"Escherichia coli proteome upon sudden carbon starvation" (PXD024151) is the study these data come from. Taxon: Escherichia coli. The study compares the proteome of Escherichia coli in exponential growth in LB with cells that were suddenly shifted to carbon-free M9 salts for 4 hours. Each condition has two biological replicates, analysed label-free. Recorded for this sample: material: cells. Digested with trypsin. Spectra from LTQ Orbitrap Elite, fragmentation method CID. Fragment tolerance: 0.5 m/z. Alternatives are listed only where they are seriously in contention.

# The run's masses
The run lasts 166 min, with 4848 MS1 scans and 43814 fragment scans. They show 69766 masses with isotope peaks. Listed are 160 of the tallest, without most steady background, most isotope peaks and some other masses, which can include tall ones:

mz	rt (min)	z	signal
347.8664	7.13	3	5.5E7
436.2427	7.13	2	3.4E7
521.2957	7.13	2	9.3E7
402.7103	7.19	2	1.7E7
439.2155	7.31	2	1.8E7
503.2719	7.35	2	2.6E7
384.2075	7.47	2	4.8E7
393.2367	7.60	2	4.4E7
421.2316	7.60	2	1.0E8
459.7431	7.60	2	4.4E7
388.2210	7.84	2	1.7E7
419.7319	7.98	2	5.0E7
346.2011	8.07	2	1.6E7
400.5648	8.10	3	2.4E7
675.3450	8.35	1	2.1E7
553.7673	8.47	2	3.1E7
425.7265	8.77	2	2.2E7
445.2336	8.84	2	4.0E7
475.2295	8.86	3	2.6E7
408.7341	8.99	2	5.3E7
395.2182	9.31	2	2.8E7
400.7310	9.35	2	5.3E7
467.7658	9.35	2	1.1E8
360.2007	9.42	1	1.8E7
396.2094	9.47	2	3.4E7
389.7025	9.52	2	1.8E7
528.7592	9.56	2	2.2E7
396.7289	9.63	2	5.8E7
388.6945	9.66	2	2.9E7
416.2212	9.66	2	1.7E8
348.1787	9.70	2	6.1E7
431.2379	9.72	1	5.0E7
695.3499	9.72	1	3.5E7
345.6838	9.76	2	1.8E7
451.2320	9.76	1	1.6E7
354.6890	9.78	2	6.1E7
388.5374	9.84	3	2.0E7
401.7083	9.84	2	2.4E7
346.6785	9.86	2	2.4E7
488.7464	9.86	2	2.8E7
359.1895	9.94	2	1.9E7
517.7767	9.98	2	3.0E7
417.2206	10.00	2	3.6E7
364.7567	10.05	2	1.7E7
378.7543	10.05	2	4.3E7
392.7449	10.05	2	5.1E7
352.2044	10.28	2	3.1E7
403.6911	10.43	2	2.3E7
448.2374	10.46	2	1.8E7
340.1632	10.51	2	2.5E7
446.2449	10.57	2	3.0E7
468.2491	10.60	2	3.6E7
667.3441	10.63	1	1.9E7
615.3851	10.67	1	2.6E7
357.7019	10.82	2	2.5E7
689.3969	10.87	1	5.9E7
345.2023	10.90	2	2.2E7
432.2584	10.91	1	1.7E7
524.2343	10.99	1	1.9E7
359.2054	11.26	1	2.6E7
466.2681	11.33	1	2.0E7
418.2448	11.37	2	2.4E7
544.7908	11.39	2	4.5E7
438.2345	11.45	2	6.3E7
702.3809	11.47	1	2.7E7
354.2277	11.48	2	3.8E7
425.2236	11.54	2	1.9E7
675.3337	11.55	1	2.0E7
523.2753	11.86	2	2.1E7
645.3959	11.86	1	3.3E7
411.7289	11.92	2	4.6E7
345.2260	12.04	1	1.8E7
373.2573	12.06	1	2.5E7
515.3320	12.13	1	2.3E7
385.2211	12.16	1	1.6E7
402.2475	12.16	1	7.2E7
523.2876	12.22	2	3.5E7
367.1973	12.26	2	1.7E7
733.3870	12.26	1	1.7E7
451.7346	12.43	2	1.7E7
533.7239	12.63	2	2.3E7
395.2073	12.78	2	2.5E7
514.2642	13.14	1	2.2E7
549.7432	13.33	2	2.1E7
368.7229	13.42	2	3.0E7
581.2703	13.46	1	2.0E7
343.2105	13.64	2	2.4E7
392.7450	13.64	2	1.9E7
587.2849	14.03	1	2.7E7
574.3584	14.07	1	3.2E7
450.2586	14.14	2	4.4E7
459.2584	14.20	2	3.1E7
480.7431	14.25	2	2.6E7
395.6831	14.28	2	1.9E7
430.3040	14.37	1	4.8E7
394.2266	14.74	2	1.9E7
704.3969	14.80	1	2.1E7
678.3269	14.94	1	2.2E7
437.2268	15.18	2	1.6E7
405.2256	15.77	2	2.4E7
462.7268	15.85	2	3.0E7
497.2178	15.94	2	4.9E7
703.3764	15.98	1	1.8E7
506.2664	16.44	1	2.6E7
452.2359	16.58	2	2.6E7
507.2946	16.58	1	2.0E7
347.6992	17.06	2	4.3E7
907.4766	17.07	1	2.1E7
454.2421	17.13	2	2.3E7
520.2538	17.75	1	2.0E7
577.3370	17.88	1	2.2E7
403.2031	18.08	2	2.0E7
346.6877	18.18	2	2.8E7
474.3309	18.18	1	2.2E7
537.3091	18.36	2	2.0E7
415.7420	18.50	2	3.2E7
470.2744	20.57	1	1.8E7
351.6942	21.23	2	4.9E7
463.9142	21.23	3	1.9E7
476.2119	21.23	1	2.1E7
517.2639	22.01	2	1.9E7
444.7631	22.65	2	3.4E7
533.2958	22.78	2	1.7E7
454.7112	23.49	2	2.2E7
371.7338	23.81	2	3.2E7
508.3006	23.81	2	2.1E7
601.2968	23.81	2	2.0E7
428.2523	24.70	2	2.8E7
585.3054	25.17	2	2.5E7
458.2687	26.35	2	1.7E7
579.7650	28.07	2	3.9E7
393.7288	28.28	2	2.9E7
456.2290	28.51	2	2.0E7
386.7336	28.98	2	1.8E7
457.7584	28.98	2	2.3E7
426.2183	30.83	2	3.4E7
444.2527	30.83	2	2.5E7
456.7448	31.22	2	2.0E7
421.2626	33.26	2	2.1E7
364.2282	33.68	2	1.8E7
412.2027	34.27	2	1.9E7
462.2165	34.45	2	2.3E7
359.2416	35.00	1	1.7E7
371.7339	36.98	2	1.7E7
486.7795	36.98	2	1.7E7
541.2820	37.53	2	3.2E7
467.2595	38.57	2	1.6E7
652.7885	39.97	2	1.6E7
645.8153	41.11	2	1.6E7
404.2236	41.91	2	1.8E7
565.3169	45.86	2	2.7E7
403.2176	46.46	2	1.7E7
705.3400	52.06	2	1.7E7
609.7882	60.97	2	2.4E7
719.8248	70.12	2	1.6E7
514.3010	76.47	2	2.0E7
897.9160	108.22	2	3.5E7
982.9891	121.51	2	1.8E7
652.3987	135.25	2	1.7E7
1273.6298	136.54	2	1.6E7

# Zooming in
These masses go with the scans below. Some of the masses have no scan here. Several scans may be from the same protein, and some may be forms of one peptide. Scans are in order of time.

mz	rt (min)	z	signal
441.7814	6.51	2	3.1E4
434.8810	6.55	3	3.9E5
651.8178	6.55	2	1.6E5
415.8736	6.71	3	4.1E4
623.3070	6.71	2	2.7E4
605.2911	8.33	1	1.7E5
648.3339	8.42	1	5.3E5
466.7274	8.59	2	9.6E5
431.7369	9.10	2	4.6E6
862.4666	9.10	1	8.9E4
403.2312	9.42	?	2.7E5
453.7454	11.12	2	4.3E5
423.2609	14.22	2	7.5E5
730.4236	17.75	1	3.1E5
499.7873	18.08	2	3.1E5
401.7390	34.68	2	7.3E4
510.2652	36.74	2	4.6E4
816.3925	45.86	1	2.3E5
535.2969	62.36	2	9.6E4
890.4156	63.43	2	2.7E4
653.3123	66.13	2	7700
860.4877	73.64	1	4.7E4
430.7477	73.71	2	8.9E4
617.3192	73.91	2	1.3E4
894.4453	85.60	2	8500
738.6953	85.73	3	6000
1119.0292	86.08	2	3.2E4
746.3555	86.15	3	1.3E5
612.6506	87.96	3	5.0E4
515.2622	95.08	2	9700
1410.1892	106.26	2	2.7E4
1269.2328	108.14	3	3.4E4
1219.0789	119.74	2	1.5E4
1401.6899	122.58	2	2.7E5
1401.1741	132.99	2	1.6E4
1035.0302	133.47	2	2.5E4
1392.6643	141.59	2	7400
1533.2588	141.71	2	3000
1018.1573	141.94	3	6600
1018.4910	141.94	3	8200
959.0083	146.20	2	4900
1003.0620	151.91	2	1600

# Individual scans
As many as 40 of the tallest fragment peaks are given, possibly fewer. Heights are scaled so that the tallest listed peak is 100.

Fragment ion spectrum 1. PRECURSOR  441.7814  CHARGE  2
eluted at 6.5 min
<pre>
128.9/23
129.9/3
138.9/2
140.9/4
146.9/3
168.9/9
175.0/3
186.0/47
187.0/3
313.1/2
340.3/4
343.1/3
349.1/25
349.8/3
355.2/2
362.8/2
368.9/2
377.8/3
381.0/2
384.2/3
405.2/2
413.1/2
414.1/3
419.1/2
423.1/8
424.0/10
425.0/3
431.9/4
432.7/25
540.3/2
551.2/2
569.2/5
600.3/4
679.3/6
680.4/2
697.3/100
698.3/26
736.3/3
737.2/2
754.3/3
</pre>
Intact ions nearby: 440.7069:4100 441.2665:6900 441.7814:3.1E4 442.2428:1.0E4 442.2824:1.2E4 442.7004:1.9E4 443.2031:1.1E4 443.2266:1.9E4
Peaks accounted for:
| m/z | ion |
|---|---|
| 146.9 | y1 |
| 343.1 | y3 |
| 600.3 | y5 |
| 697.3 | y6 |
| 349.1 | y6^2 |
| 186.0 | b2 |
| 384.2 | b4 |
| 540.3 | b5 |
| 736.3 | b7 |
| 128.9 | y1-18 |
| 679.3 | y6-18 |
| 168.9 | b2-17 |
| 432.7 | precursor-18^2 |
| 698.3 | y6 isotope |
Peptide candidates:
1) GKPTRPVK	0.99

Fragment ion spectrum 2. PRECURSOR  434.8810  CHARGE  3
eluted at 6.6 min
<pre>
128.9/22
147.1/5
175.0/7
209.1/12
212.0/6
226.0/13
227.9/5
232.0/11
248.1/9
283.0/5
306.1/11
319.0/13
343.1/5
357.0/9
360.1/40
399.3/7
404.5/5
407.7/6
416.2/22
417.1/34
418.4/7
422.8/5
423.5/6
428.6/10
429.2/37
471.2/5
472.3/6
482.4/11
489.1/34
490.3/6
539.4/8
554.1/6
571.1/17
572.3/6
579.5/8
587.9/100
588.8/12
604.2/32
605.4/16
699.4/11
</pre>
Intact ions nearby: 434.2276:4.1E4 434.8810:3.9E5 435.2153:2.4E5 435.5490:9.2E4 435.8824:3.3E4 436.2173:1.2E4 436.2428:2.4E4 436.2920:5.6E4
Peaks accounted for:
| m/z | ion |
|---|---|
| 175.0 | y1 |
| 232.0 | y2 |
| 360.1 | y3 |
| 489.1 | y4 |
| 604.2 | y5 |
| 482.4 | y8^2 |
| 539.4 | y9^2 |
| 587.9 | y10^2 |
| 226.0 | b2 |
| 571.1 | b5 |
| 407.7 | b7^2 |
| 343.1 | y3-17 |
| 471.2 | y4-18 |
| 209.1 | b2-17 |
| 490.3 | y4 isotope |
| 572.3 | b5 isotope |
Peptide candidates:
1) KPNAC[Carbamidomethyl]KDEQGR	0.99

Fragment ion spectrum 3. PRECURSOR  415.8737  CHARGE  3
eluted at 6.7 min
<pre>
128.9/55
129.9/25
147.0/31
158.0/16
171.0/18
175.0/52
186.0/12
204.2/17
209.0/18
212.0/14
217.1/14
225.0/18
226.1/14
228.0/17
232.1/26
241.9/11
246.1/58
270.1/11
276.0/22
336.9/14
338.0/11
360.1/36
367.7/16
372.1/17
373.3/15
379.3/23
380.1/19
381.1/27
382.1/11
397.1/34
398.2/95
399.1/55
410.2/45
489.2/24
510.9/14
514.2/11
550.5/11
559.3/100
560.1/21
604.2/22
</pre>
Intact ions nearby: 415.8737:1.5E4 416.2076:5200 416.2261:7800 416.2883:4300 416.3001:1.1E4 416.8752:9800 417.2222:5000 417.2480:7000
Against scan 2, the neutral mass is about 57.02 Da lighter. Recurring here: that scan's y1, y2, y3, y4 and y5. Moved by the same mass, divided by the ion's charge: that scan's b5 to 514.2, b7^2 to 379.3, y9^2 to 510.9, y10^2 to 559.3.
Peaks accounted for:
| m/z | ion |
|---|---|
| 175.0 | y1 |
| 232.1 | y2 |
| 360.1 | y3 |
| 489.2 | y4 |
| 604.2 | y5 |
| 510.9 | y9^2 |
| 559.3 | y10^2 |
| 514.2 | b5 |
| 379.3 | b7^2 |
| 158.0 | y1-17 |
| 410.2 | precursor-18^3 |
Peptide candidates:
1) KPNACKDEQGR	0.99

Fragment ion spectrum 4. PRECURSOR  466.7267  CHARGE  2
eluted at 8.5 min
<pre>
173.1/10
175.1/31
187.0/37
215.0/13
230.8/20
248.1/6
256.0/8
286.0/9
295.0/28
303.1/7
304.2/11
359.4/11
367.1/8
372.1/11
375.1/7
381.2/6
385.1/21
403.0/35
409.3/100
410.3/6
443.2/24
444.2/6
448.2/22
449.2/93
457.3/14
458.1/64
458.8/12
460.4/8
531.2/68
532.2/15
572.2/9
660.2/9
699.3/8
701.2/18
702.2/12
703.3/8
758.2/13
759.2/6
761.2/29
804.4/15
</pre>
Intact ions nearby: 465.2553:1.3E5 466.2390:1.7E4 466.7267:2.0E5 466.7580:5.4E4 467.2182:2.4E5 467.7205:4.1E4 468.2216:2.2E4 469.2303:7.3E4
Peaks accounted for:
| m/z | ion |
|---|---|
| 175.1 | y1 |
| 304.2 | y2 |
| 460.4 | y3 |
| 409.3 | y6^2 |
| 215.0 | b2 |
| 758.2 | b6 |
| 443.2 | y3-17 |
| 572.2 | y4-17 |
| 701.2 | y5-17 |
| 187.0 | a2 |
| 458.1 | precursor-18^2 |
| 444.2 | y3-17 isotope |
| 759.2 | b6 isotope |
Peptide candidates:
1) DVEERER	0.99

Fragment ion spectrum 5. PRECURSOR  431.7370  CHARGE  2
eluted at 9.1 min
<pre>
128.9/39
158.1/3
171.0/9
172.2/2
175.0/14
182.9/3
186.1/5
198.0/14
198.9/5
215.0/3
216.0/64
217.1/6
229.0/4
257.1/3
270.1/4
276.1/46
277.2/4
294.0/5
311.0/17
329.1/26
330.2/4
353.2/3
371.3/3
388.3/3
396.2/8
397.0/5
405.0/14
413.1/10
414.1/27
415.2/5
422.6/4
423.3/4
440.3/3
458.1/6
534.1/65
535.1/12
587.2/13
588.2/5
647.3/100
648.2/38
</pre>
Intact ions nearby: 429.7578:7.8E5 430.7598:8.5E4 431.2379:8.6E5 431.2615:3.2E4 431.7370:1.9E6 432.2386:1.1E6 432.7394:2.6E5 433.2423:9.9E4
Peaks accounted for:
| m/z | ion |
|---|---|
| 175.0 | y1 |
| 276.1 | y2 |
| 405.0 | y3 |
| 534.1 | y4 |
| 647.3 | y5 |
| 216.0 | b2 |
| 329.1 | b3 |
| 458.1 | b4 |
| 587.2 | b5 |
| 198.0 | b2-18 |
| 311.0 | b3-18 |
| 422.6 | precursor-18^2 |
| 535.1 | y4 isotope |
| 588.2 | b5 isotope |
| 648.2 | y5 isotope |
Peptide candidates:
1) SKIEETR	0.99

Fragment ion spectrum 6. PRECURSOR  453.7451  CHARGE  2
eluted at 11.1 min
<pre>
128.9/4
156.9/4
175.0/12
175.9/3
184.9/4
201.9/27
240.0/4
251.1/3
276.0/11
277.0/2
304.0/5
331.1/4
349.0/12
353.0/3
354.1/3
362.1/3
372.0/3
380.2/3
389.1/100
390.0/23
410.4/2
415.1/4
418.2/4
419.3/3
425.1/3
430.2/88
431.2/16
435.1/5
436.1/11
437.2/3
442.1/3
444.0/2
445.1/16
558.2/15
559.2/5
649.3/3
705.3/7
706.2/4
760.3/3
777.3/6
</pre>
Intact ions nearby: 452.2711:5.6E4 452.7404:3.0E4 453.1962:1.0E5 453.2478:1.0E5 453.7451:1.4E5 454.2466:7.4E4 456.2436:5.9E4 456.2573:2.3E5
Peaks accounted for:
| m/z | ion |
|---|---|
| 175.0 | y1 |
| 430.2 | y4 |
| 558.2 | y5 |
| 705.3 | y6 |
| 201.9 | b2 |
| 349.0 | b3 |
| 184.9 | b2-17 |
| 331.1 | b3-18 |
| 431.2 | y4 isotope |
| 559.2 | y5 isotope |
| 706.2 | y6 isotope |
Peptide candidates:
1) SNFKPSAR	0.90

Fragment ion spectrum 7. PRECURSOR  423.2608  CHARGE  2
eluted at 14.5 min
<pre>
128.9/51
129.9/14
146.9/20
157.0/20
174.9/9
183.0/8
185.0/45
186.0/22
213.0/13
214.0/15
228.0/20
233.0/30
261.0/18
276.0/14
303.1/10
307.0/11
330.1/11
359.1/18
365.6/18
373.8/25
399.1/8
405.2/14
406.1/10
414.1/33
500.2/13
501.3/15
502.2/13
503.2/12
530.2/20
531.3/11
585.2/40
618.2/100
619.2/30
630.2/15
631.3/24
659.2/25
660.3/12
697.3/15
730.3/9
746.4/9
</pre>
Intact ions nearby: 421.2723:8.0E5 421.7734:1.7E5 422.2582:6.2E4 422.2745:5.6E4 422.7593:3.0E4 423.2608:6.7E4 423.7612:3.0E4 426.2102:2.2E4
Peaks accounted for:
| m/z | ion |
|---|---|
| 146.9 | y1 |
| 303.1 | y3 |
| 618.2 | y6 |
| 746.4 | y7 |
| 373.8 | y7^2 |
| 228.0 | b2 |
| 128.9 | y1-18 |
| 414.1 | precursor-18^2 |
| 619.2 | y6 isotope |
Peptide candidates:
1) VKDLSGVK	0.98

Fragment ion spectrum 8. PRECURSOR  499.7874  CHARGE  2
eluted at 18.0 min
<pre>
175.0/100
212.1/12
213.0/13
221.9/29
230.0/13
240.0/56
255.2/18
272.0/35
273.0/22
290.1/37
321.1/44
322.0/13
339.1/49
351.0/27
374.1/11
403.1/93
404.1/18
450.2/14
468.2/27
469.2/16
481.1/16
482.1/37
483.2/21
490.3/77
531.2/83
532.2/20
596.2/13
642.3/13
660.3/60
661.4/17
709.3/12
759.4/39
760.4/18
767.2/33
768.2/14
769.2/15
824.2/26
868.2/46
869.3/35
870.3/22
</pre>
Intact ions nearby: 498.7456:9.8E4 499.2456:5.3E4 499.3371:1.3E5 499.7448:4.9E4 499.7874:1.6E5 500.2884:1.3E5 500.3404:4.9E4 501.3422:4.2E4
Peaks accounted for:
| m/z | ion |
|---|---|
| 175.0 | y1 |
| 290.1 | y2 |
| 403.1 | y3 |
| 531.2 | y4 |
| 660.3 | y5 |
| 759.4 | y6 |
| 240.0 | b2 |
| 339.1 | b3 |
| 468.2 | b4 |
| 596.2 | b5 |
| 709.3 | b6 |
| 824.2 | b7 |
| 642.3 | y5-18 |
| 221.9 | b2-18 |
| 321.1 | b3-18 |
| 450.2 | b4-18 |
| 212.1 | a2 |
| 404.1 | y3 isotope |
| 532.2 | y4 isotope |
| 661.4 | y5 isotope |
| 760.4 | y6 isotope |
Peptide candidates:
1) [Gln->pyro-Glu]-QKVEKLDR	0.99

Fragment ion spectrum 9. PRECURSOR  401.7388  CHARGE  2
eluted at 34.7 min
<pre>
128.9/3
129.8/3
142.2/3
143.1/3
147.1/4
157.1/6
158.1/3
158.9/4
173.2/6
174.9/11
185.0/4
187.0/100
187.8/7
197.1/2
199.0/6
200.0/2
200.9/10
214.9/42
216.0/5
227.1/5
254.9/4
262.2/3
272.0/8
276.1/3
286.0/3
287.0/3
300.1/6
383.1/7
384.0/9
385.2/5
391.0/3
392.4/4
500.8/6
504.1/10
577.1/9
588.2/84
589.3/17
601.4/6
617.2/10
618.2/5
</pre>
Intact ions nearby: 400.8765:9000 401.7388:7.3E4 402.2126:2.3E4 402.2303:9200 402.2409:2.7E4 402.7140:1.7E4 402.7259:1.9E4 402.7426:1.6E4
Peaks accounted for:
| m/z | ion |
|---|---|
| 147.1 | y1 |
| 276.1 | y2 |
| 588.2 | y5 |
| 214.9 | b2 |
| 197.1 | b2-18 |
| 187.0 | a2 |
| 589.3 | y5 isotope |
Peptide candidates:
1) TIAQLEK	0.80
2) something unlisted	0.20

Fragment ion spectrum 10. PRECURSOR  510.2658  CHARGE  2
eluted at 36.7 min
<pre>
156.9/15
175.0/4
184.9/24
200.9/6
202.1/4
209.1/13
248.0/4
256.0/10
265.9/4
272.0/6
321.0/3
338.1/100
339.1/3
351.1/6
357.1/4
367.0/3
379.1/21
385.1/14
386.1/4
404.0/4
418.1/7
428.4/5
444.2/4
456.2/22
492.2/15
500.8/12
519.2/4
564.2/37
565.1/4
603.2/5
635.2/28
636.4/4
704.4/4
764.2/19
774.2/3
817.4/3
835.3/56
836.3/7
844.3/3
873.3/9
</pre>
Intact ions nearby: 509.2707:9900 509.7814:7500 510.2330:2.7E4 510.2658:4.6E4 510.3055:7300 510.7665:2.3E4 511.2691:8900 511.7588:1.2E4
Peaks accounted for:
| m/z | ion |
|---|---|
| 404.0 | y4 |
| 564.2 | y6 |
| 635.2 | y7 |
| 764.2 | y8 |
| 835.3 | y9 |
| 418.1 | y9^2 |
| 184.9 | b2 |
| 256.0 | b3 |
| 385.1 | b4 |
| 456.2 | b5 |
| 774.2 | b9 |
| 873.3 | b10 |
| 817.4 | y9-18 |
| 367.0 | b4-18 |
| 156.9 | a2 |
| 357.1 | a4 |
| 565.1 | y6 isotope |
| 636.4 | y7 isotope |
| 836.3 | y9 isotope |
Peptide candidates:
1) ALAEAGCSAVK	0.99

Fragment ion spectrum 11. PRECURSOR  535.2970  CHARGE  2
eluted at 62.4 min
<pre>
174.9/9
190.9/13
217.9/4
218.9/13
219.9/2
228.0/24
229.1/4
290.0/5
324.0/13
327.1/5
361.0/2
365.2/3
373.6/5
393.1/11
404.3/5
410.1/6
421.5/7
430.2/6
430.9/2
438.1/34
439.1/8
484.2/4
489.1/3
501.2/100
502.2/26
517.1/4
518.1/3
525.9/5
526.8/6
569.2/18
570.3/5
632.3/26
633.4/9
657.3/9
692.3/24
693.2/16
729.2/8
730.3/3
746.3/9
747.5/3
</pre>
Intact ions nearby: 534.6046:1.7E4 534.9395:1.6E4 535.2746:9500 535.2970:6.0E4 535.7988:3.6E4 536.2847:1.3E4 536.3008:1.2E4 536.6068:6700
Peaks accounted for:
| m/z | ion |
|---|---|
| 174.9 | y1 |
| 404.3 | y3 |
| 501.2 | y4 |
| 632.3 | y5 |
| 746.3 | y6 |
| 373.6 | y6^2 |
| 430.2 | y7^2 |
| 324.0 | b3 |
| 438.1 | b4 |
| 569.2 | b5 |
| 484.2 | y4-17 |
| 729.2 | y6-17 |
| 439.1 | b4 isotope |
| 502.2 | y4 isotope |
| 570.3 | b5 isotope |
| 633.4 | y5 isotope |
| 730.3 | y6-17 isotope |
Peptide candidates:
1) [Gln->pyro-Glu]-QVLNMPTKR	0.99

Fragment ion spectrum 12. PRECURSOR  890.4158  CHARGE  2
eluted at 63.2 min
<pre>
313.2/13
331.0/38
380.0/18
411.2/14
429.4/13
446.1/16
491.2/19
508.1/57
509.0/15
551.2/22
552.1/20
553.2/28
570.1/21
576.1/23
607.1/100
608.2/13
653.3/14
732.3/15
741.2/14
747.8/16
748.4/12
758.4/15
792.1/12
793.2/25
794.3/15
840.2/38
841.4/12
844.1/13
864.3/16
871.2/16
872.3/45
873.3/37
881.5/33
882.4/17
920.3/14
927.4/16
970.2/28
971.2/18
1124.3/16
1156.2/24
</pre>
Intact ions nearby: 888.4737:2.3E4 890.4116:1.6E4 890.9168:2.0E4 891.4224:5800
Peaks accounted for:
| m/z | ion |
|---|---|
| 331.0 | y2 |
| 446.1 | y3 |
| 380.0 | b4 |
| 508.1 | b5 |
| 607.1 | b6 |
| 793.2 | b7 |
| 881.5 | precursor-18^2 |
| 509.0 | b5 isotope |
| 608.2 | b6 isotope |
| 794.3 | b7 isotope |
Peptide candidates:
1) [Gln->pyro-Glu]-QPNGQVWSPQNDDRR	0.90

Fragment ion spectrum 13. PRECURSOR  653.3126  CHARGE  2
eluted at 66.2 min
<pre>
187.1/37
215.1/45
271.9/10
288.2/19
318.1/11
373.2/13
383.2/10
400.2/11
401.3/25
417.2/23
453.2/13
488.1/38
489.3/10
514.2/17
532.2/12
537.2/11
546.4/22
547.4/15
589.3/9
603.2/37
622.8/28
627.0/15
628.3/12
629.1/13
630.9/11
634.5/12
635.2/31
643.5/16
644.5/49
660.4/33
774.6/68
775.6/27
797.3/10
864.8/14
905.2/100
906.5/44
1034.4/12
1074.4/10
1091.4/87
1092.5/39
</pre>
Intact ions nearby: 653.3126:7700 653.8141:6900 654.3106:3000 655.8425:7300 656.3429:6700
Peaks accounted for:
| m/z | ion |
|---|---|
| 288.2 | y2 |
| 417.2 | y3 |
| 488.1 | y4 |
| 603.2 | y5 |
| 660.4 | y6 |
| 774.6 | y7 |
| 905.2 | y8 |
| 453.2 | y8^2 |
| 1034.4 | y9 |
| 1091.4 | y10 |
| 546.4 | y10^2 |
| 215.1 | b2 |
| 271.9 | b3 |
| 401.3 | b4 |
| 532.2 | b5 |
| 400.2 | y3-17 |
| 1074.4 | y10-17 |
| 383.2 | b4-18 |
| 514.2 | b5-18 |
| 628.3 | b6-18 |
| 629.1 | b6-17 |
| 187.1 | a2 |
| 373.2 | a4 |
| 644.5 | precursor-18^2 |
| 489.3 | y4 isotope |
| 775.6 | y7 isotope |
| 1092.5 | y10 isotope |
Peptide candidates:
1) TLGEMNGDAELR	0.99

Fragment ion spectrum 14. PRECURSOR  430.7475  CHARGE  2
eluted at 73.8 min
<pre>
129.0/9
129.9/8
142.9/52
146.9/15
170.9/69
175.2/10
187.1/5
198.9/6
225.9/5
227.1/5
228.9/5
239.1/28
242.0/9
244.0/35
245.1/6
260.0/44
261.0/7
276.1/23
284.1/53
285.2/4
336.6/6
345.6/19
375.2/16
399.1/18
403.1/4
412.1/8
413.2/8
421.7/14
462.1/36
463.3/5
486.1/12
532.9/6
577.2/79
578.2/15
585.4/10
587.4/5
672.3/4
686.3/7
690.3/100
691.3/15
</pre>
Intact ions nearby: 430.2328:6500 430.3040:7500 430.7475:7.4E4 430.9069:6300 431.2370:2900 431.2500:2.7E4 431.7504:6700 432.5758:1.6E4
Peaks accounted for:
| m/z | ion |
|---|---|
| 175.2 | y1 |
| 276.1 | y2 |
| 375.2 | y3 |
| 462.1 | y4 |
| 577.2 | y5 |
| 690.3 | y6 |
| 345.6 | y6^2 |
| 170.9 | b2 |
| 284.1 | b3 |
| 399.1 | b4 |
| 486.1 | b5 |
| 686.3 | b7 |
| 672.3 | y6-18 |
| 336.6 | y6-18^2 |
| 142.9 | a2 |
| 421.7 | precursor-18^2 |
| 463.3 | y4 isotope |
| 578.2 | y5 isotope |
| 691.3 | y6 isotope |
Peptide candidates:
1) GLLDSVTR	0.99

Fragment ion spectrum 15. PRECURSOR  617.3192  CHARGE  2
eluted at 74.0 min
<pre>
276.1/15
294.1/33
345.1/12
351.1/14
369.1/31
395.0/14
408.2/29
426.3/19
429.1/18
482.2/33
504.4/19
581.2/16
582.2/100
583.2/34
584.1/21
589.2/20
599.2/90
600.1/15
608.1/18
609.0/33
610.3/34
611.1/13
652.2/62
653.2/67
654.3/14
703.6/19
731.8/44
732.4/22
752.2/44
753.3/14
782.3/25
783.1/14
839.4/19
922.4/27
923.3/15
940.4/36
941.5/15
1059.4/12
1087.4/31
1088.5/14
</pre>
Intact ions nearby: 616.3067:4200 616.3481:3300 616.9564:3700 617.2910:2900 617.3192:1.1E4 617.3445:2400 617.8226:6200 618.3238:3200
Peaks accounted for:
| m/z | ion |
|---|---|
| 294.1 | y2 |
| 395.0 | y3 |
| 482.2 | y4 |
| 581.2 | y5 |
| 652.2 | y6 |
| 582.2 | b4 |
| 653.2 | b5 |
| 752.2 | b6 |
| 839.4 | b7 |
| 940.4 | b8 |
| 1087.4 | b9 |
| 922.4 | b8-18 |
| 276.1 | a2 or y2-18 |
| 1059.4 | y9-18 or a9 |
| 608.1 | precursor-18^2 |
| 583.2 | b4 isotope |
| 654.3 | b5 isotope |
| 753.3 | b6 isotope |
| 941.5 | b8 isotope |
| 1088.5 | b9 isotope |
Peptide candidates:
1) RFYDAVSTFK	0.99

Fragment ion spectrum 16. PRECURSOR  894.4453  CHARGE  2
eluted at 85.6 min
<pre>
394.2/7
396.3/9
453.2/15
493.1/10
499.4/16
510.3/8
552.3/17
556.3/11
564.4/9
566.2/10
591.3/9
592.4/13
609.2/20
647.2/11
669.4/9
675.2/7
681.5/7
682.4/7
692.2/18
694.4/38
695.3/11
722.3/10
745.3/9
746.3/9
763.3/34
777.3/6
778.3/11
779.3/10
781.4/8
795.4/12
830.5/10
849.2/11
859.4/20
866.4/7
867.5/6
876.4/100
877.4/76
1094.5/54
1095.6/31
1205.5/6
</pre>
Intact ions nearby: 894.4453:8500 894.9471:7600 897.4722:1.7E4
Peaks accounted for:
| m/z | ion |
|---|---|
| 499.4 | y9^2 |
| 1094.5 | y10 |
| 453.2 | b4 |
| 566.2 | b5 |
| 694.4 | b6 |
| 1205.5 | y11-17 |
| 763.3 | a7 |
| 695.3 | b6 isotope |
| 1095.6 | y10 isotope |
Peptide candidates:
1) SHVELQPGFDFQQAGK	0.90

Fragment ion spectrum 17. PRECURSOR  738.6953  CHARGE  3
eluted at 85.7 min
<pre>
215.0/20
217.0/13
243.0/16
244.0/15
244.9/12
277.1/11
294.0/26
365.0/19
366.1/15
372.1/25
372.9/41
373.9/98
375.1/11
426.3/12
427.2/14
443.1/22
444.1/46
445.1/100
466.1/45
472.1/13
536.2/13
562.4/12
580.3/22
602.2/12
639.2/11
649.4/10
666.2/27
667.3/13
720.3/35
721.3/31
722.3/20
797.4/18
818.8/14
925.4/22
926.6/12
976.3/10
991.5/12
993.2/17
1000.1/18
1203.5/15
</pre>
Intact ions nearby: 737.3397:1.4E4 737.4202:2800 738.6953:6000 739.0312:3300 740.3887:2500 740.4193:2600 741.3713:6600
Peaks accounted for:
| m/z | ion |
|---|---|
| 466.1 | y3 |
| 666.2 | y5 |
| 797.4 | y6 |
| 925.4 | y8 |
| 993.2 | y18^2 |
| 472.1 | b4 |
| 602.2 | b11^2 |
| 818.8 | b16^2 |
| 444.1 | a4 |
| 667.3 | y5 isotope |
| 926.6 | y8 isotope |
Peptide candidates:
1) DNNQPTKLYGASGAMSIYQR	0.90

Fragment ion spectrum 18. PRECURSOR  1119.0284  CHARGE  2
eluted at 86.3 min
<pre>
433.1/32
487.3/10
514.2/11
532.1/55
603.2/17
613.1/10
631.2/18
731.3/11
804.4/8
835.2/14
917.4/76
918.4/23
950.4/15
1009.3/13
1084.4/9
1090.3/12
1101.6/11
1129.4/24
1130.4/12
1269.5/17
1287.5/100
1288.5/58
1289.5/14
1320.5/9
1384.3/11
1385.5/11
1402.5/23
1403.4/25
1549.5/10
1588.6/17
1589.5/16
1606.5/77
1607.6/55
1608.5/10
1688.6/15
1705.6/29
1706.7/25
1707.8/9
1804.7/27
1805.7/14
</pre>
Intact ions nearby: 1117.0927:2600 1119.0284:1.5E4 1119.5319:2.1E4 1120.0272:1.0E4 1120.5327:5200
Peaks accounted for:
| m/z | ion |
|---|---|
| 603.2 | y6 |
| 731.3 | y7 |
| 917.4 | y9 |
| 1129.4 | y11 |
| 1287.5 | y13 |
| 1402.5 | y14 |
| 1549.5 | y15 |
| 1606.5 | y16 |
| 631.2 | b6 |
| 835.2 | b8 |
| 950.4 | b9 |
| 1320.5 | b13 |
| 1269.5 | y13-18 |
| 1385.5 | y14-17 |
| 1588.6 | y16-18 |
| 613.1 | b6-18 |
| 1090.3 | b11-18 |
| 433.1 | y4 or b4 |
| 514.2 | b5-18 or y5-18 |
| 532.1 | y5 or b5 |
| 1688.6 | b17-17 or y17-17 |
| 1705.6 | b17 or y17 |
| 1804.7 | y18 or b18 |
| 918.4 | y9 isotope |
| 1130.4 | y11 isotope |
| 1288.5 | y13 isotope |
| 1403.4 | y14 isotope |
| 1607.6 | y16 isotope |
Peptide candidates:
1) SDVMVVGFDGTPDGEKAVNDGK	0.99

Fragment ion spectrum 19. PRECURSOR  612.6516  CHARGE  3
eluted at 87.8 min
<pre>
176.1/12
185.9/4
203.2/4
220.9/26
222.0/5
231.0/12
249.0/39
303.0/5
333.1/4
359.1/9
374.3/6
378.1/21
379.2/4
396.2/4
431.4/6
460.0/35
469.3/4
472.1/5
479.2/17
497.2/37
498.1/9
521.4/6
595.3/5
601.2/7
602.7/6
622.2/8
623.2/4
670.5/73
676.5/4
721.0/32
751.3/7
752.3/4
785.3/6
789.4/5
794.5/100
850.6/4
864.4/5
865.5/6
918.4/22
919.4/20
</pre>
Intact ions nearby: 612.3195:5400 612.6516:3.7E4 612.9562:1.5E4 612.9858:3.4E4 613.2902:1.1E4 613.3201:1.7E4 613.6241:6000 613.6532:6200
Peaks accounted for:
| m/z | ion |
|---|---|
| 303.0 | y2 |
| 670.5 | y12^2 |
| 721.0 | y13^2 |
| 794.5 | y14^2 |
| 249.0 | b2 |
| 396.2 | b3 |
| 497.2 | b4 |
| 231.0 | b2-18 |
| 378.1 | b3-18 |
| 220.9 | a2 |
| 479.2 | b4-18 or b9-18^2 |
| 379.2 | b3-18 isotope |
| 498.1 | b4 isotope |
Peptide candidates:
1) FTFTPPQGVTVDDQRK	0.90

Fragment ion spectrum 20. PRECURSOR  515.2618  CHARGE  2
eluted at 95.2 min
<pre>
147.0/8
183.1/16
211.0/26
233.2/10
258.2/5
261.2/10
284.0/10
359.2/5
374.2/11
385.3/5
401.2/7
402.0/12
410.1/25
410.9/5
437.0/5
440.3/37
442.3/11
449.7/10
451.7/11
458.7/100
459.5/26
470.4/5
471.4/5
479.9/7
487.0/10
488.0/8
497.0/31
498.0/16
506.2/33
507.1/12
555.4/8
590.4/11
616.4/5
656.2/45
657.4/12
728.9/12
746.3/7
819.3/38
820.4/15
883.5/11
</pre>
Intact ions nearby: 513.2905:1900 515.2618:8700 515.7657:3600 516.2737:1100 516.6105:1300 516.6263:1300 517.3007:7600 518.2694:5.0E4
Peaks accounted for:
| m/z | ion |
|---|---|
| 147.0 | y1 |
| 284.0 | y2 |
| 440.3 | y3 |
| 555.4 | y4 |
| 656.2 | y5 |
| 819.3 | y6 |
| 410.1 | y6^2 |
| 458.7 | y7^2 |
| 211.0 | b2 |
| 374.2 | b3 |
| 590.4 | b5 |
| 746.3 | b6 |
| 883.5 | b7 |
| 442.3 | b7^2 |
| 401.2 | y6-18^2 |
| 183.1 | a2 |
| 506.2 | precursor-18^2 |
| 657.4 | y5 isotope |
| 820.4 | y6 isotope |
Peptide candidates:
1) LPYTDRHQ	0.99

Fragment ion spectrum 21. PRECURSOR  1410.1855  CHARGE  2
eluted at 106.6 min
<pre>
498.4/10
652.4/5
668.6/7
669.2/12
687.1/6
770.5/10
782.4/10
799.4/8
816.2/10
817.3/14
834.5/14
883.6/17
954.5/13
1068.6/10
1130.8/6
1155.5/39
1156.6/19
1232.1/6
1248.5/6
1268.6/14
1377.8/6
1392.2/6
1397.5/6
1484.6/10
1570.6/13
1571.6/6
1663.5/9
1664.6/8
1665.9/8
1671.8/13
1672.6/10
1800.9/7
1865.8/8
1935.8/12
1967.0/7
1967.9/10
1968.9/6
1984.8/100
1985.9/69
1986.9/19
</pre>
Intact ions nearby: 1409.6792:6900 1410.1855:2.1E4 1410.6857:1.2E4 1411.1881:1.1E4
Peaks accounted for:
| m/z | ion |
|---|---|
| 498.4 | y4 |
| 668.6 | y6 |
| 782.4 | y7 |
| 883.6 | y8 |
| 954.5 | y9 |
| 1068.6 | y10 |
| 1155.5 | y11 |
| 1268.6 | y12 |
| 1570.6 | y15 |
| 1671.8 | y16 |
| 1800.9 | y17 |
| 1984.8 | y19 |
| 834.5 | b8 |
| 1248.5 | b12 |
| 1663.5 | b16 |
| 1935.8 | b19 |
| 1967.0 | y19-18 |
| 1967.9 | y19-17 |
| 669.2 | b7-18 |
| 816.2 | b8-18 |
| 817.3 | b8-17 |
| 1156.6 | y11 isotope |
| 1571.6 | y15 isotope |
| 1664.6 | b16 isotope |
| 1672.6 | y16 isotope |
| 1968.9 | y19-17 isotope |
| 1985.9 | y19 isotope |
Peptide candidates:
1) NSTLSALM[Oxidation]PSETSSQISNATNGIEPPR selected as M+1	0.90

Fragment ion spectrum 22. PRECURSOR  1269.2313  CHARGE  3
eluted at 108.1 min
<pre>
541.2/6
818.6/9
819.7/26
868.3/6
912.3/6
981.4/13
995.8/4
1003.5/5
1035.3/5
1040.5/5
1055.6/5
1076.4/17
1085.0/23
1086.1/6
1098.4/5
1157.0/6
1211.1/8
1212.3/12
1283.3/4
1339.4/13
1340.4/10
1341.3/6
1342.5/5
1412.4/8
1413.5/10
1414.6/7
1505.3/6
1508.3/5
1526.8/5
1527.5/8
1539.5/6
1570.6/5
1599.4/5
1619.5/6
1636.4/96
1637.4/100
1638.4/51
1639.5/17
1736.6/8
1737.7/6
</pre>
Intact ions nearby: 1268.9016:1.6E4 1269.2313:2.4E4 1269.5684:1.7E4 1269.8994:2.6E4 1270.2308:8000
Peaks accounted for:
| m/z | ion |
|---|---|
| 981.4 | y9 |
| 1211.1 | y11 |
| 1339.4 | y12 |
| 1539.5 | y14 |
| 1636.4 | y15 |
| 818.6 | y15^2 |
| 868.3 | y16^2 |
| 541.2 | b4 |
| 1212.3 | b10 |
| 1283.3 | b11 |
| 1527.5 | b13 |
| 1035.3 | b18^2 |
| 1085.0 | b19^2 |
| 1619.5 | y15-17 |
| 1570.6 | a14 |
| 1076.4 | b19-17^2 or b19-18^2 |
| 1340.4 | y12 isotope |
| 1637.4 | y15 isotope |
Peptide candidates:
1) TLYYQNTRDGAEDAQDDLVPSIQDDGC[Carbamidomethyl]ESGAC[Carbamidomethyl]KI selected as M+1	0.90

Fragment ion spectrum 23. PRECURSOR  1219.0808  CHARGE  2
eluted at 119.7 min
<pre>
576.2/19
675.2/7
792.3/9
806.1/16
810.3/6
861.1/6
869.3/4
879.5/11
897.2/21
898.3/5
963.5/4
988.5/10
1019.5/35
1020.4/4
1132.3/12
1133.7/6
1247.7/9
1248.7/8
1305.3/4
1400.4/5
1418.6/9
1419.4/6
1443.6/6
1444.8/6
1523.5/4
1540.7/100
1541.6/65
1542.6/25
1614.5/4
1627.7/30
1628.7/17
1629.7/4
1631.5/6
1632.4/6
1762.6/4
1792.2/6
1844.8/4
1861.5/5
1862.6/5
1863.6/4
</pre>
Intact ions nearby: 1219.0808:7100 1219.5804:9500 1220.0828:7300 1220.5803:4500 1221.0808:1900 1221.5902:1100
Peaks accounted for:
| m/z | ion |
|---|---|
| 576.2 | y6 |
| 675.2 | y7 |
| 806.1 | y8 |
| 1019.5 | y11 |
| 1132.3 | y12 |
| 1247.7 | y13 |
| 1443.6 | y15 |
| 1540.7 | y16 |
| 1627.7 | y17 |
| 810.3 | b7 |
| 897.2 | b8 |
| 1305.3 | b12 |
| 1418.6 | b13 |
| 1631.5 | b16 |
| 1762.6 | b17 |
| 1861.5 | b18 |
| 1523.5 | y16-17 |
| 792.3 | b7-18 |
| 1400.4 | b13-18 |
| 1614.5 | b16-17 |
| 869.3 | a8 |
| 898.3 | b8 isotope |
| 1020.4 | y11 isotope |
| 1248.7 | y13 isotope |
| 1419.4 | b13 isotope |
| 1444.8 | y15 isotope |
| 1541.6 | y16 isotope |
| 1628.7 | y17 isotope |
| 1632.4 | b16 isotope |
| 1862.6 | b18 isotope |
Peptide candidates:
1) MSDEPSYSPPVDIGGVMVGGTVSR	0.90

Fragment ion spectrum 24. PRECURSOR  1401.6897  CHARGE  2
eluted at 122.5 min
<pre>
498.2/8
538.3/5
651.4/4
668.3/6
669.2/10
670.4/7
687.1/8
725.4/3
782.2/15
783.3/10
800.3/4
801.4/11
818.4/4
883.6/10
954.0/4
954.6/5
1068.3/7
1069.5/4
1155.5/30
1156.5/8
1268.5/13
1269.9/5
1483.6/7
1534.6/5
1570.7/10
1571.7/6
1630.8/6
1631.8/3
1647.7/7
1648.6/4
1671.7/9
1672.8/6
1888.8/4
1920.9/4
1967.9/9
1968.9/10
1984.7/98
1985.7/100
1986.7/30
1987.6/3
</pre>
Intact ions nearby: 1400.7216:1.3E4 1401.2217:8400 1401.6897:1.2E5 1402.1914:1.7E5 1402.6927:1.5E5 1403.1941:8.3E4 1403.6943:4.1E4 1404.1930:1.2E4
Peaks accounted for:
| m/z | ion |
|---|---|
| 498.2 | y4 |
| 668.3 | y6 |
| 782.2 | y7 |
| 883.6 | y8 |
| 1068.3 | y10 |
| 1155.5 | y11 |
| 1268.5 | y12 |
| 1483.6 | y14 |
| 1570.7 | y15 |
| 1671.7 | y16 |
| 1984.7 | y19 |
| 687.1 | b7 |
| 818.4 | b8 |
| 1534.6 | b15 |
| 1647.7 | b16 |
| 651.4 | y6-17 |
| 1967.9 | y19-17 |
| 669.2 | b7-18 |
| 800.3 | b8-18 |
| 801.4 | b8-17 |
| 1630.8 | b16-17 |
| 1069.5 | y10 isotope |
| 1156.5 | y11 isotope |
| 1571.7 | y15 isotope |
| 1631.8 | b16-17 isotope |
| 1648.6 | b16 isotope |
| 1672.8 | y16 isotope |
| 1968.9 | y19-17 isotope |
| 1985.7 | y19 isotope |
Peptide candidates:
1) NSTLSALMPSETSSQISNATNGIEPPR	0.99

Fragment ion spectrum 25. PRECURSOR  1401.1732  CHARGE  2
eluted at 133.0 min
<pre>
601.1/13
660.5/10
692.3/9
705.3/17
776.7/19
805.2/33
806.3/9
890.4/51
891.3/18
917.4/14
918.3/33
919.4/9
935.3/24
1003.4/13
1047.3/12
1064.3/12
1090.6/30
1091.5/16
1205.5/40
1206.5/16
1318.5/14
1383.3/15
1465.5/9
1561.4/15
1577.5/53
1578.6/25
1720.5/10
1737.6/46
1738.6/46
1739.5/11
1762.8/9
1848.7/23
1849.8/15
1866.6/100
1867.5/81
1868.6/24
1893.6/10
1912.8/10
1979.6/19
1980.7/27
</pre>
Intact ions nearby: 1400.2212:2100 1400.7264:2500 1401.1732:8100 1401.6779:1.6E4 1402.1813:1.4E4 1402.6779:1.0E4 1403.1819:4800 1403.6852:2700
Peaks accounted for:
| m/z | ion |
|---|---|
| 705.3 | y7 |
| 890.4 | y9 |
| 1003.4 | y10 |
| 1090.6 | y11 |
| 1205.5 | y12 |
| 1318.5 | y13 |
| 1577.5 | y16 |
| 1737.6 | y17 |
| 1866.6 | y18 |
| 1979.6 | y19 |
| 935.3 | b8 |
| 1064.3 | b9 |
| 1720.5 | y17-17 |
| 1848.7 | y18-18 |
| 692.3 | b6-17 |
| 805.2 | b7-17 |
| 917.4 | b8-18 |
| 918.3 | b8-17 |
| 1047.3 | b9-17 |
| 1465.5 | b13-18 |
| 1893.6 | b17-18 |
| 806.3 | b7-17 isotope |
| 891.3 | y9 isotope |
| 919.4 | b8-17 isotope |
| 1091.5 | y11 isotope |
| 1738.6 | y17 isotope |
| 1849.8 | y18-18 isotope |
| 1867.5 | y18 isotope |
| 1980.7 | y19 isotope |
Peptide candidates:
1) QFSSC[Carbamidomethyl]VLIEC[Carbamidomethyl]GDSLDSINATSSAIVK	0.90

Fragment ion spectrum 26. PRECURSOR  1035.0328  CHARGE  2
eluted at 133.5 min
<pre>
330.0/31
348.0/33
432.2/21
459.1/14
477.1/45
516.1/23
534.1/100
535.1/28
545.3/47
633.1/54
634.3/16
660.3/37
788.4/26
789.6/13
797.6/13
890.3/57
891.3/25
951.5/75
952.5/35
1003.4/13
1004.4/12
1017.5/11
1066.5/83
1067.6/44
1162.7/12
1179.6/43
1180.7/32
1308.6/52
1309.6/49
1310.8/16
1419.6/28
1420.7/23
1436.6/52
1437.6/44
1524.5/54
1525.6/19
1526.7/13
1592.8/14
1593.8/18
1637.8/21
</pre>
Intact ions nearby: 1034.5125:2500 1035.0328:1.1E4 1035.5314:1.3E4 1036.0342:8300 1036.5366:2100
Peaks accounted for:
| m/z | ion |
|---|---|
| 432.2 | y4 |
| 545.3 | y5 |
| 660.3 | y6 |
| 788.4 | y7 |
| 951.5 | y8 |
| 1066.5 | y9 |
| 1179.6 | y10 |
| 1308.6 | y11 |
| 1436.6 | y12 |
| 1592.8 | y14 |
| 348.0 | b3 |
| 477.1 | b4 |
| 534.1 | b5 |
| 633.1 | b6 |
| 890.3 | b8 |
| 1003.4 | b9 |
| 1524.5 | b13 |
| 1637.8 | b14 |
| 1419.6 | y12-17 |
| 330.0 | b3-18 |
| 459.1 | b4-18 |
| 516.1 | b5-18 |
| 535.1 | b5 isotope |
| 634.3 | b6 isotope |
| 891.3 | b8 isotope |
| 952.5 | y8 isotope |
| 1067.6 | y9 isotope |
| 1180.7 | y10 isotope |
| 1309.6 | y11 isotope |
| 1420.7 | y12-17 isotope |
| 1437.6 | y12 isotope |
| 1525.6 | b13 isotope |
Peptide candidates:
1) [Formyl]-FTAEGVQEIDYKDIATLK	0.85
2) something unlisted	0.15

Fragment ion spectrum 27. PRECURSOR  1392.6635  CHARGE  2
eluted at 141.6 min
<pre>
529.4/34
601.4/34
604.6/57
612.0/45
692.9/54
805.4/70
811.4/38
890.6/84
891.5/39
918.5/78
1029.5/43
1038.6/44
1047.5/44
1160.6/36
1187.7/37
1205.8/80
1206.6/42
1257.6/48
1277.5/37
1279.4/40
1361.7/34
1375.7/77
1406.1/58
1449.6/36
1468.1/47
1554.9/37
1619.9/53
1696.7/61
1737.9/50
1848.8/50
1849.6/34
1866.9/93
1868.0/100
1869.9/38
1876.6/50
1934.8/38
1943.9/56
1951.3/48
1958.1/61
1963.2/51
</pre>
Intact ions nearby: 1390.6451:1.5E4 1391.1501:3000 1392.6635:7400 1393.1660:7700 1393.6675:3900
Relative to scan 25, the neutral mass is about 17.02 Da lighter. Recurring here: that scan's y9, y12, y17 and y18. Shifted by that mass: scan 25's b8 to 918.5, b9 to 1047.5.
Peaks accounted for:
| m/z | ion |
|---|---|
| 604.6 | y6 |
| 890.6 | y9 |
| 1205.8 | y12 |
| 1406.1 | y14 |
| 1737.9 | y17 |
| 1866.9 | y18 |
| 805.4 | b7 |
| 918.5 | b8 |
| 1047.5 | b9 |
| 1029.5 | b9-18 |
| 1361.7 | b12-18 |
| 891.5 | y9 isotope |
| 1868.0 | y18 isotope |
Peptide candidates:
1) [Gln->pyro-Glu]-QFSSC[Carbamidomethyl]VLIEC[Carbamidomethyl]GDSLDSINATSSAIVK	0.90

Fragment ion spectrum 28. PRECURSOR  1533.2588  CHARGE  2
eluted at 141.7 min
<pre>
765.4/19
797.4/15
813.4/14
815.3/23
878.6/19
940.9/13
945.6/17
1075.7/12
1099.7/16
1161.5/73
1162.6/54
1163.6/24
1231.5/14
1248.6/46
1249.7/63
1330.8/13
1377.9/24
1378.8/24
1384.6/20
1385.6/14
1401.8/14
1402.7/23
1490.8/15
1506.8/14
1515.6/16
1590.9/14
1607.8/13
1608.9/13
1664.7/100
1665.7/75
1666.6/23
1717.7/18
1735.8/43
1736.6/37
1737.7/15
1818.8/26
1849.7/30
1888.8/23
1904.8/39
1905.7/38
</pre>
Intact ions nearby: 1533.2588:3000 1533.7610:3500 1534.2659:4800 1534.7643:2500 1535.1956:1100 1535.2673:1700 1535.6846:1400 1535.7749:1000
Peaks accounted for:
| m/z | ion |
|---|---|
| 765.4 | y6 |
| 878.6 | y7 |
| 1161.5 | y10 |
| 1248.6 | y11 |
| 1506.8 | y13 |
| 1607.8 | y14 |
| 1664.7 | y15 |
| 1735.8 | y16 |
| 1330.8 | b15 |
| 1904.8 | b21 |
| 1231.5 | y11-17 |
| 1717.7 | y16-18 |
| 1162.6 | y10 isotope |
| 1608.9 | y14 isotope |
| 1665.7 | y15 isotope |
| 1736.6 | y16 isotope |
| 1905.7 | b21 isotope |
Peptide candidates:
1) AIAAGASAVMVGSMLAGTEESPGEIELYQGR	0.90

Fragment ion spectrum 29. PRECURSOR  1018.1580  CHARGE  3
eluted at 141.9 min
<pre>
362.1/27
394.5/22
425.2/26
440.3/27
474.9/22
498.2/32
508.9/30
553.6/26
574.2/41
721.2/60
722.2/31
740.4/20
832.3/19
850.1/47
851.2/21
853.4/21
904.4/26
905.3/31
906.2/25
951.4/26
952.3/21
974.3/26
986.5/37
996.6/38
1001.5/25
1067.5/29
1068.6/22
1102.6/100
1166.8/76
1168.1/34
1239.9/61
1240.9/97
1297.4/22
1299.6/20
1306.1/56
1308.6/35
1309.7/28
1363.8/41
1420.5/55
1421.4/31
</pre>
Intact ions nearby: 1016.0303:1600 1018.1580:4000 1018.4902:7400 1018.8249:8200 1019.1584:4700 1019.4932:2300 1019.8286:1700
Peaks accounted for:
| m/z | ion |
|---|---|
| 440.3 | y3 |
| 996.6 | y8 |
| 1067.5 | y9 |
| 1308.6 | y12 |
| 474.9 | y13^3 |
| 904.4 | y17^2 |
| 1166.8 | y21^2 |
| 1239.9 | y22^2 |
| 1306.1 | y23^2 |
| 1420.5 | y25^2 |
| 574.2 | b5 |
| 721.2 | b6 |
| 850.1 | b7 |
| 951.4 | b8 |
| 425.2 | b4-18 |
| 832.3 | b7-18 |
| 722.2 | b6 isotope |
| 851.2 | b7 isotope |
| 1068.6 | y9 isotope |
| 1309.7 | y12 isotope |
Peptide candidates:
1) IVDDMFETMYAEEGIGLAATQVDIHQR	0.99

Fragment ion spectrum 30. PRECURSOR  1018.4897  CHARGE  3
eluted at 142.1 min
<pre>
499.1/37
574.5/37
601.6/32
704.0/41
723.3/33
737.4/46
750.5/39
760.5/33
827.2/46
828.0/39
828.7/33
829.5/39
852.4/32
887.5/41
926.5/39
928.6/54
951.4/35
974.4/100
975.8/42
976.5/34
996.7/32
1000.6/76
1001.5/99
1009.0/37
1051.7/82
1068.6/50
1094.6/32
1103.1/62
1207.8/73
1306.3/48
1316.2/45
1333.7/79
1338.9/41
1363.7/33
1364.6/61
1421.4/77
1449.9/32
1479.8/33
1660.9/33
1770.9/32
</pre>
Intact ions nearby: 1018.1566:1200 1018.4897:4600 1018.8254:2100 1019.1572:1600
Peaks accounted for:
| m/z | ion |
|---|---|
| 996.7 | y8 |
| 1051.7 | y19^2 |
| 827.2 | y22^3 |
| 951.4 | b8 |
Peptide candidates:
1) IVDDMFETMYAEEGIGLAATQVDIHQR selected as M+1	0.25
2) IVDDMFETMYAEEGIGLAATQ[Deamidated]VDIHQR	0.15
3) IVDDMFETMYAEEGIGLAATQVDIHQ[Deamidated]R	0.10
4) something unlisted	0.50

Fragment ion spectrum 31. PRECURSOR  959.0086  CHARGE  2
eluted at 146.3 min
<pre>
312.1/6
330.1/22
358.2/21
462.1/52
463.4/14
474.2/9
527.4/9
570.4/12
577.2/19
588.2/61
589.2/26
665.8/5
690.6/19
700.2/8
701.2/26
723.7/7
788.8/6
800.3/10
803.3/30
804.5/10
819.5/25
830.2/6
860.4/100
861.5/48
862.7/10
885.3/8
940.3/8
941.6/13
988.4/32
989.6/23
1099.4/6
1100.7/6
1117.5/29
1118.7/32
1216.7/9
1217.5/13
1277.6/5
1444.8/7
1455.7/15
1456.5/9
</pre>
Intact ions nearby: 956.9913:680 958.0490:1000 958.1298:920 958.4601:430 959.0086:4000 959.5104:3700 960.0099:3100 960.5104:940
Compared with scan 14, the neutral mass is about 1056.52 Da heavier. The peaks in common include scan 14's y4 and y5. Shifted by that mass: scan 14's b4 to 1455.7 (b13 here).
Peaks accounted for:
| m/z | ion |
|---|---|
| 462.1 | y4 |
| 577.2 | y5 |
| 803.3 | y7 |
| 860.4 | y8 |
| 988.4 | y9 |
| 1117.5 | y10 |
| 1216.7 | y11 |
| 665.8 | y12^2 |
| 1444.8 | y13 |
| 830.2 | y15^2 |
| 588.2 | b5 |
| 701.2 | b6 |
| 800.3 | b7 |
| 1455.7 | b13 |
| 1099.4 | y10-18 |
| 330.1 | a3 |
| 358.2 | b3 or y3-17 |
| 589.2 | b5 isotope |
| 804.5 | y7 isotope |
| 861.5 | y8 isotope |
| 989.6 | y9 isotope |
Peptide candidates:
1) [Gln->pyro-Glu]-QFVDDLVEKGLLDSVTR	0.99

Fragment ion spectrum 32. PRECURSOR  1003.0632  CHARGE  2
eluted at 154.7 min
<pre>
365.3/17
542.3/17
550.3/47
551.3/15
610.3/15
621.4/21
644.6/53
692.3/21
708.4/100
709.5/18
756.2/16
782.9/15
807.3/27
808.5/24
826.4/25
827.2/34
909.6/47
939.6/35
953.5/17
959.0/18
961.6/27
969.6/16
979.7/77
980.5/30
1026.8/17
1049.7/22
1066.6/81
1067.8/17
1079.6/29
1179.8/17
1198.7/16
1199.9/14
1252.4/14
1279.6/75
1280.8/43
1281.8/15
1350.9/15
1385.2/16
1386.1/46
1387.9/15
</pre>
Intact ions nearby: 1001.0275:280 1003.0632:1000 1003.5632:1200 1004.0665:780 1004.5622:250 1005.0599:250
Peaks accounted for:
| m/z | ion |
|---|---|
| 365.3 | y3 |
| 550.3 | y5 |
| 621.4 | y6 |
| 708.4 | y7 |
| 807.3 | y8 |
| 979.7 | y10 |
| 1066.6 | y11 |
| 1179.8 | y12 |
| 826.4 | b9 |
| 939.6 | b10 |
| 1026.8 | b11 |
| 1198.7 | b13 |
| 961.6 | y10-18 |
| 808.5 | b9-18 |
| 1079.6 | b12-18 |
| 551.3 | y5 isotope |
| 709.5 | y7 isotope |
| 980.5 | y10 isotope |
| 1067.8 | y11 isotope |
Peptide candidates:
1) LATLVSAVALSATVSANAM[Oxidation]AK	0.90

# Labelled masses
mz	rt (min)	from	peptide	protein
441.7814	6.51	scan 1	GKPTRPVK	mrcB
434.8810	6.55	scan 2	KPNAC[Carbamidomethyl]KDEQGR	guaB
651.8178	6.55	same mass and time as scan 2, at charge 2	KPNAC[Carbamidomethyl]KDEQGR	guaB
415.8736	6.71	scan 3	KPNACKDEQGR	guaB
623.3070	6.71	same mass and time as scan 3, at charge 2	KPNACKDEQGR	guaB
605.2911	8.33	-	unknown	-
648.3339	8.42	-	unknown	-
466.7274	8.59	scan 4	DVEERER	sdaA
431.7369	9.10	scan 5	SKIEETR	cydB
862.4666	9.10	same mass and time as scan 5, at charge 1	SKIEETR	cydB
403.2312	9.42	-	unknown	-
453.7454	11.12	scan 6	SNFKPSAR	yhbW
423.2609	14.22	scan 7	VKDLSGVK	mrcB
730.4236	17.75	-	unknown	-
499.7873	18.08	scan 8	[Gln->pyro-Glu]-QKVEKLDR	def
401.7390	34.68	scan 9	TIAQLEK (uncertain)	ghrA, if the peptide is right
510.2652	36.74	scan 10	ALAEAGCSAVK	guaB
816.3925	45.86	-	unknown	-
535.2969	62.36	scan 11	[Gln->pyro-Glu]-QVLNMPTKR	ubiD
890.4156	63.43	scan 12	[Gln->pyro-Glu]-QPNGQVWSPQNDDRR	mrcB
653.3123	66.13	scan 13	TLGEMNGDAELR	yhjG
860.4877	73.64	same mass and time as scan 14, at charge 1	GLLDSVTR	sdaA
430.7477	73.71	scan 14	GLLDSVTR	sdaA
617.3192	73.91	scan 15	RFYDAVSTFK	nrdA
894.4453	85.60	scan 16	SHVELQPGFDFQQAGK	kdsD
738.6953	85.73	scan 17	DNNQPTKLYGASGAMSIYQR	mrcB
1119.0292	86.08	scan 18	SDVMVVGFDGTPDGEKAVNDGK	rbsB
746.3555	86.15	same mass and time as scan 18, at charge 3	SDVMVVGFDGTPDGEKAVNDGK	rbsB
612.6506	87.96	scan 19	FTFTPPQGVTVDDQRK	lolA
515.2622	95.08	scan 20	LPYTDRHQ	rpsR
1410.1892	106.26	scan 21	NSTLSALM[Oxidation]PSETSSQISNATNGIEPPR selected as M+1	nrdA
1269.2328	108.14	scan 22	TLYYQNTRDGAEDAQDDLVPSIQDDGC[Carbamidomethyl]ESGAC[Carbamidomethyl]KI selected as M+1	nrdA
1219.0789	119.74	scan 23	MSDEPSYSPPVDIGGVMVGGTVSR	curA
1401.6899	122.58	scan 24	NSTLSALMPSETSSQISNATNGIEPPR	nrdA
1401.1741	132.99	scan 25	QFSSC[Carbamidomethyl]VLIEC[Carbamidomethyl]GDSLDSINATSSAIVK	nrdA
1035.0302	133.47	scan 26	[Formyl]-FTAEGVQEIDYKDIATLK	rpsR
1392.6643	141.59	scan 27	[Gln->pyro-Glu]-QFSSC[Carbamidomethyl]VLIEC[Carbamidomethyl]GDSLDSINATSSAIVK	nrdA
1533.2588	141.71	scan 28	AIAAGASAVMVGSMLAGTEESPGEIELYQGR	guaB
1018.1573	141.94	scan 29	IVDDMFETMYAEEGIGLAATQVDIHQR	def
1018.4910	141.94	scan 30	IVDDMFETMYAEEGIGLAATQVDIHQR selected as M+1 (only a guess)	def, if the peptide is right
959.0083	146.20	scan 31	[Gln->pyro-Glu]-QFVDDLVEKGLLDSVTR	sdaA
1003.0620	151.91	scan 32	LATLVSAVALSATVSANAM[Oxidation]AK	rbsB

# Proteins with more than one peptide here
- Scans 1, 7, 12 and 17: 4 peptides of Penicillin-binding protein 1B (mrcB, P02919). These scans cover residues 13-20, 430-437, 542-556 and 726-745 of its 844 residues.
- Scans 2, 3, 10 and 28: 3 peptides of Inosine-5'-monophosphate dehydrogenase (guaB, P0ADG8). These scans cover residues 207-217, 286-296 and 350-380 of its 488 residues.
- Scans 4, 14 and 31: 3 peptides of L-serine dehydratase 1 (sdaA, P16095). These scans cover residues 28-44 and 89-95 of its 454 residues.
- Scans 8 and 29: 2 peptides of Peptide deformylase (def, P0A6K5). These scans cover residues 31-57 and 157-164 of its 169 residues. Scan 30 may belong here too.
- Scans 15, 21, 22, 24, 25 and 27: 4 peptides of Ribonucleoside-diphosphate reductase 1 subunit alpha (nrdA, P00452). These scans cover residues 195-204, 221-246, 613-639 and 728-761 of its 761 residues.
- Scans 18 and 32: 2 peptides of Ribose import binding protein RbsB (rbsB, P02925). These scans cover residues 6-26 and 232-253 of its 296 residues.
- Scans 20 and 26: 2 peptides of Small ribosomal subunit protein bS18 (rpsR, P0A7T9). These scans cover residues 13-30 and 68-75 of its 75 residues.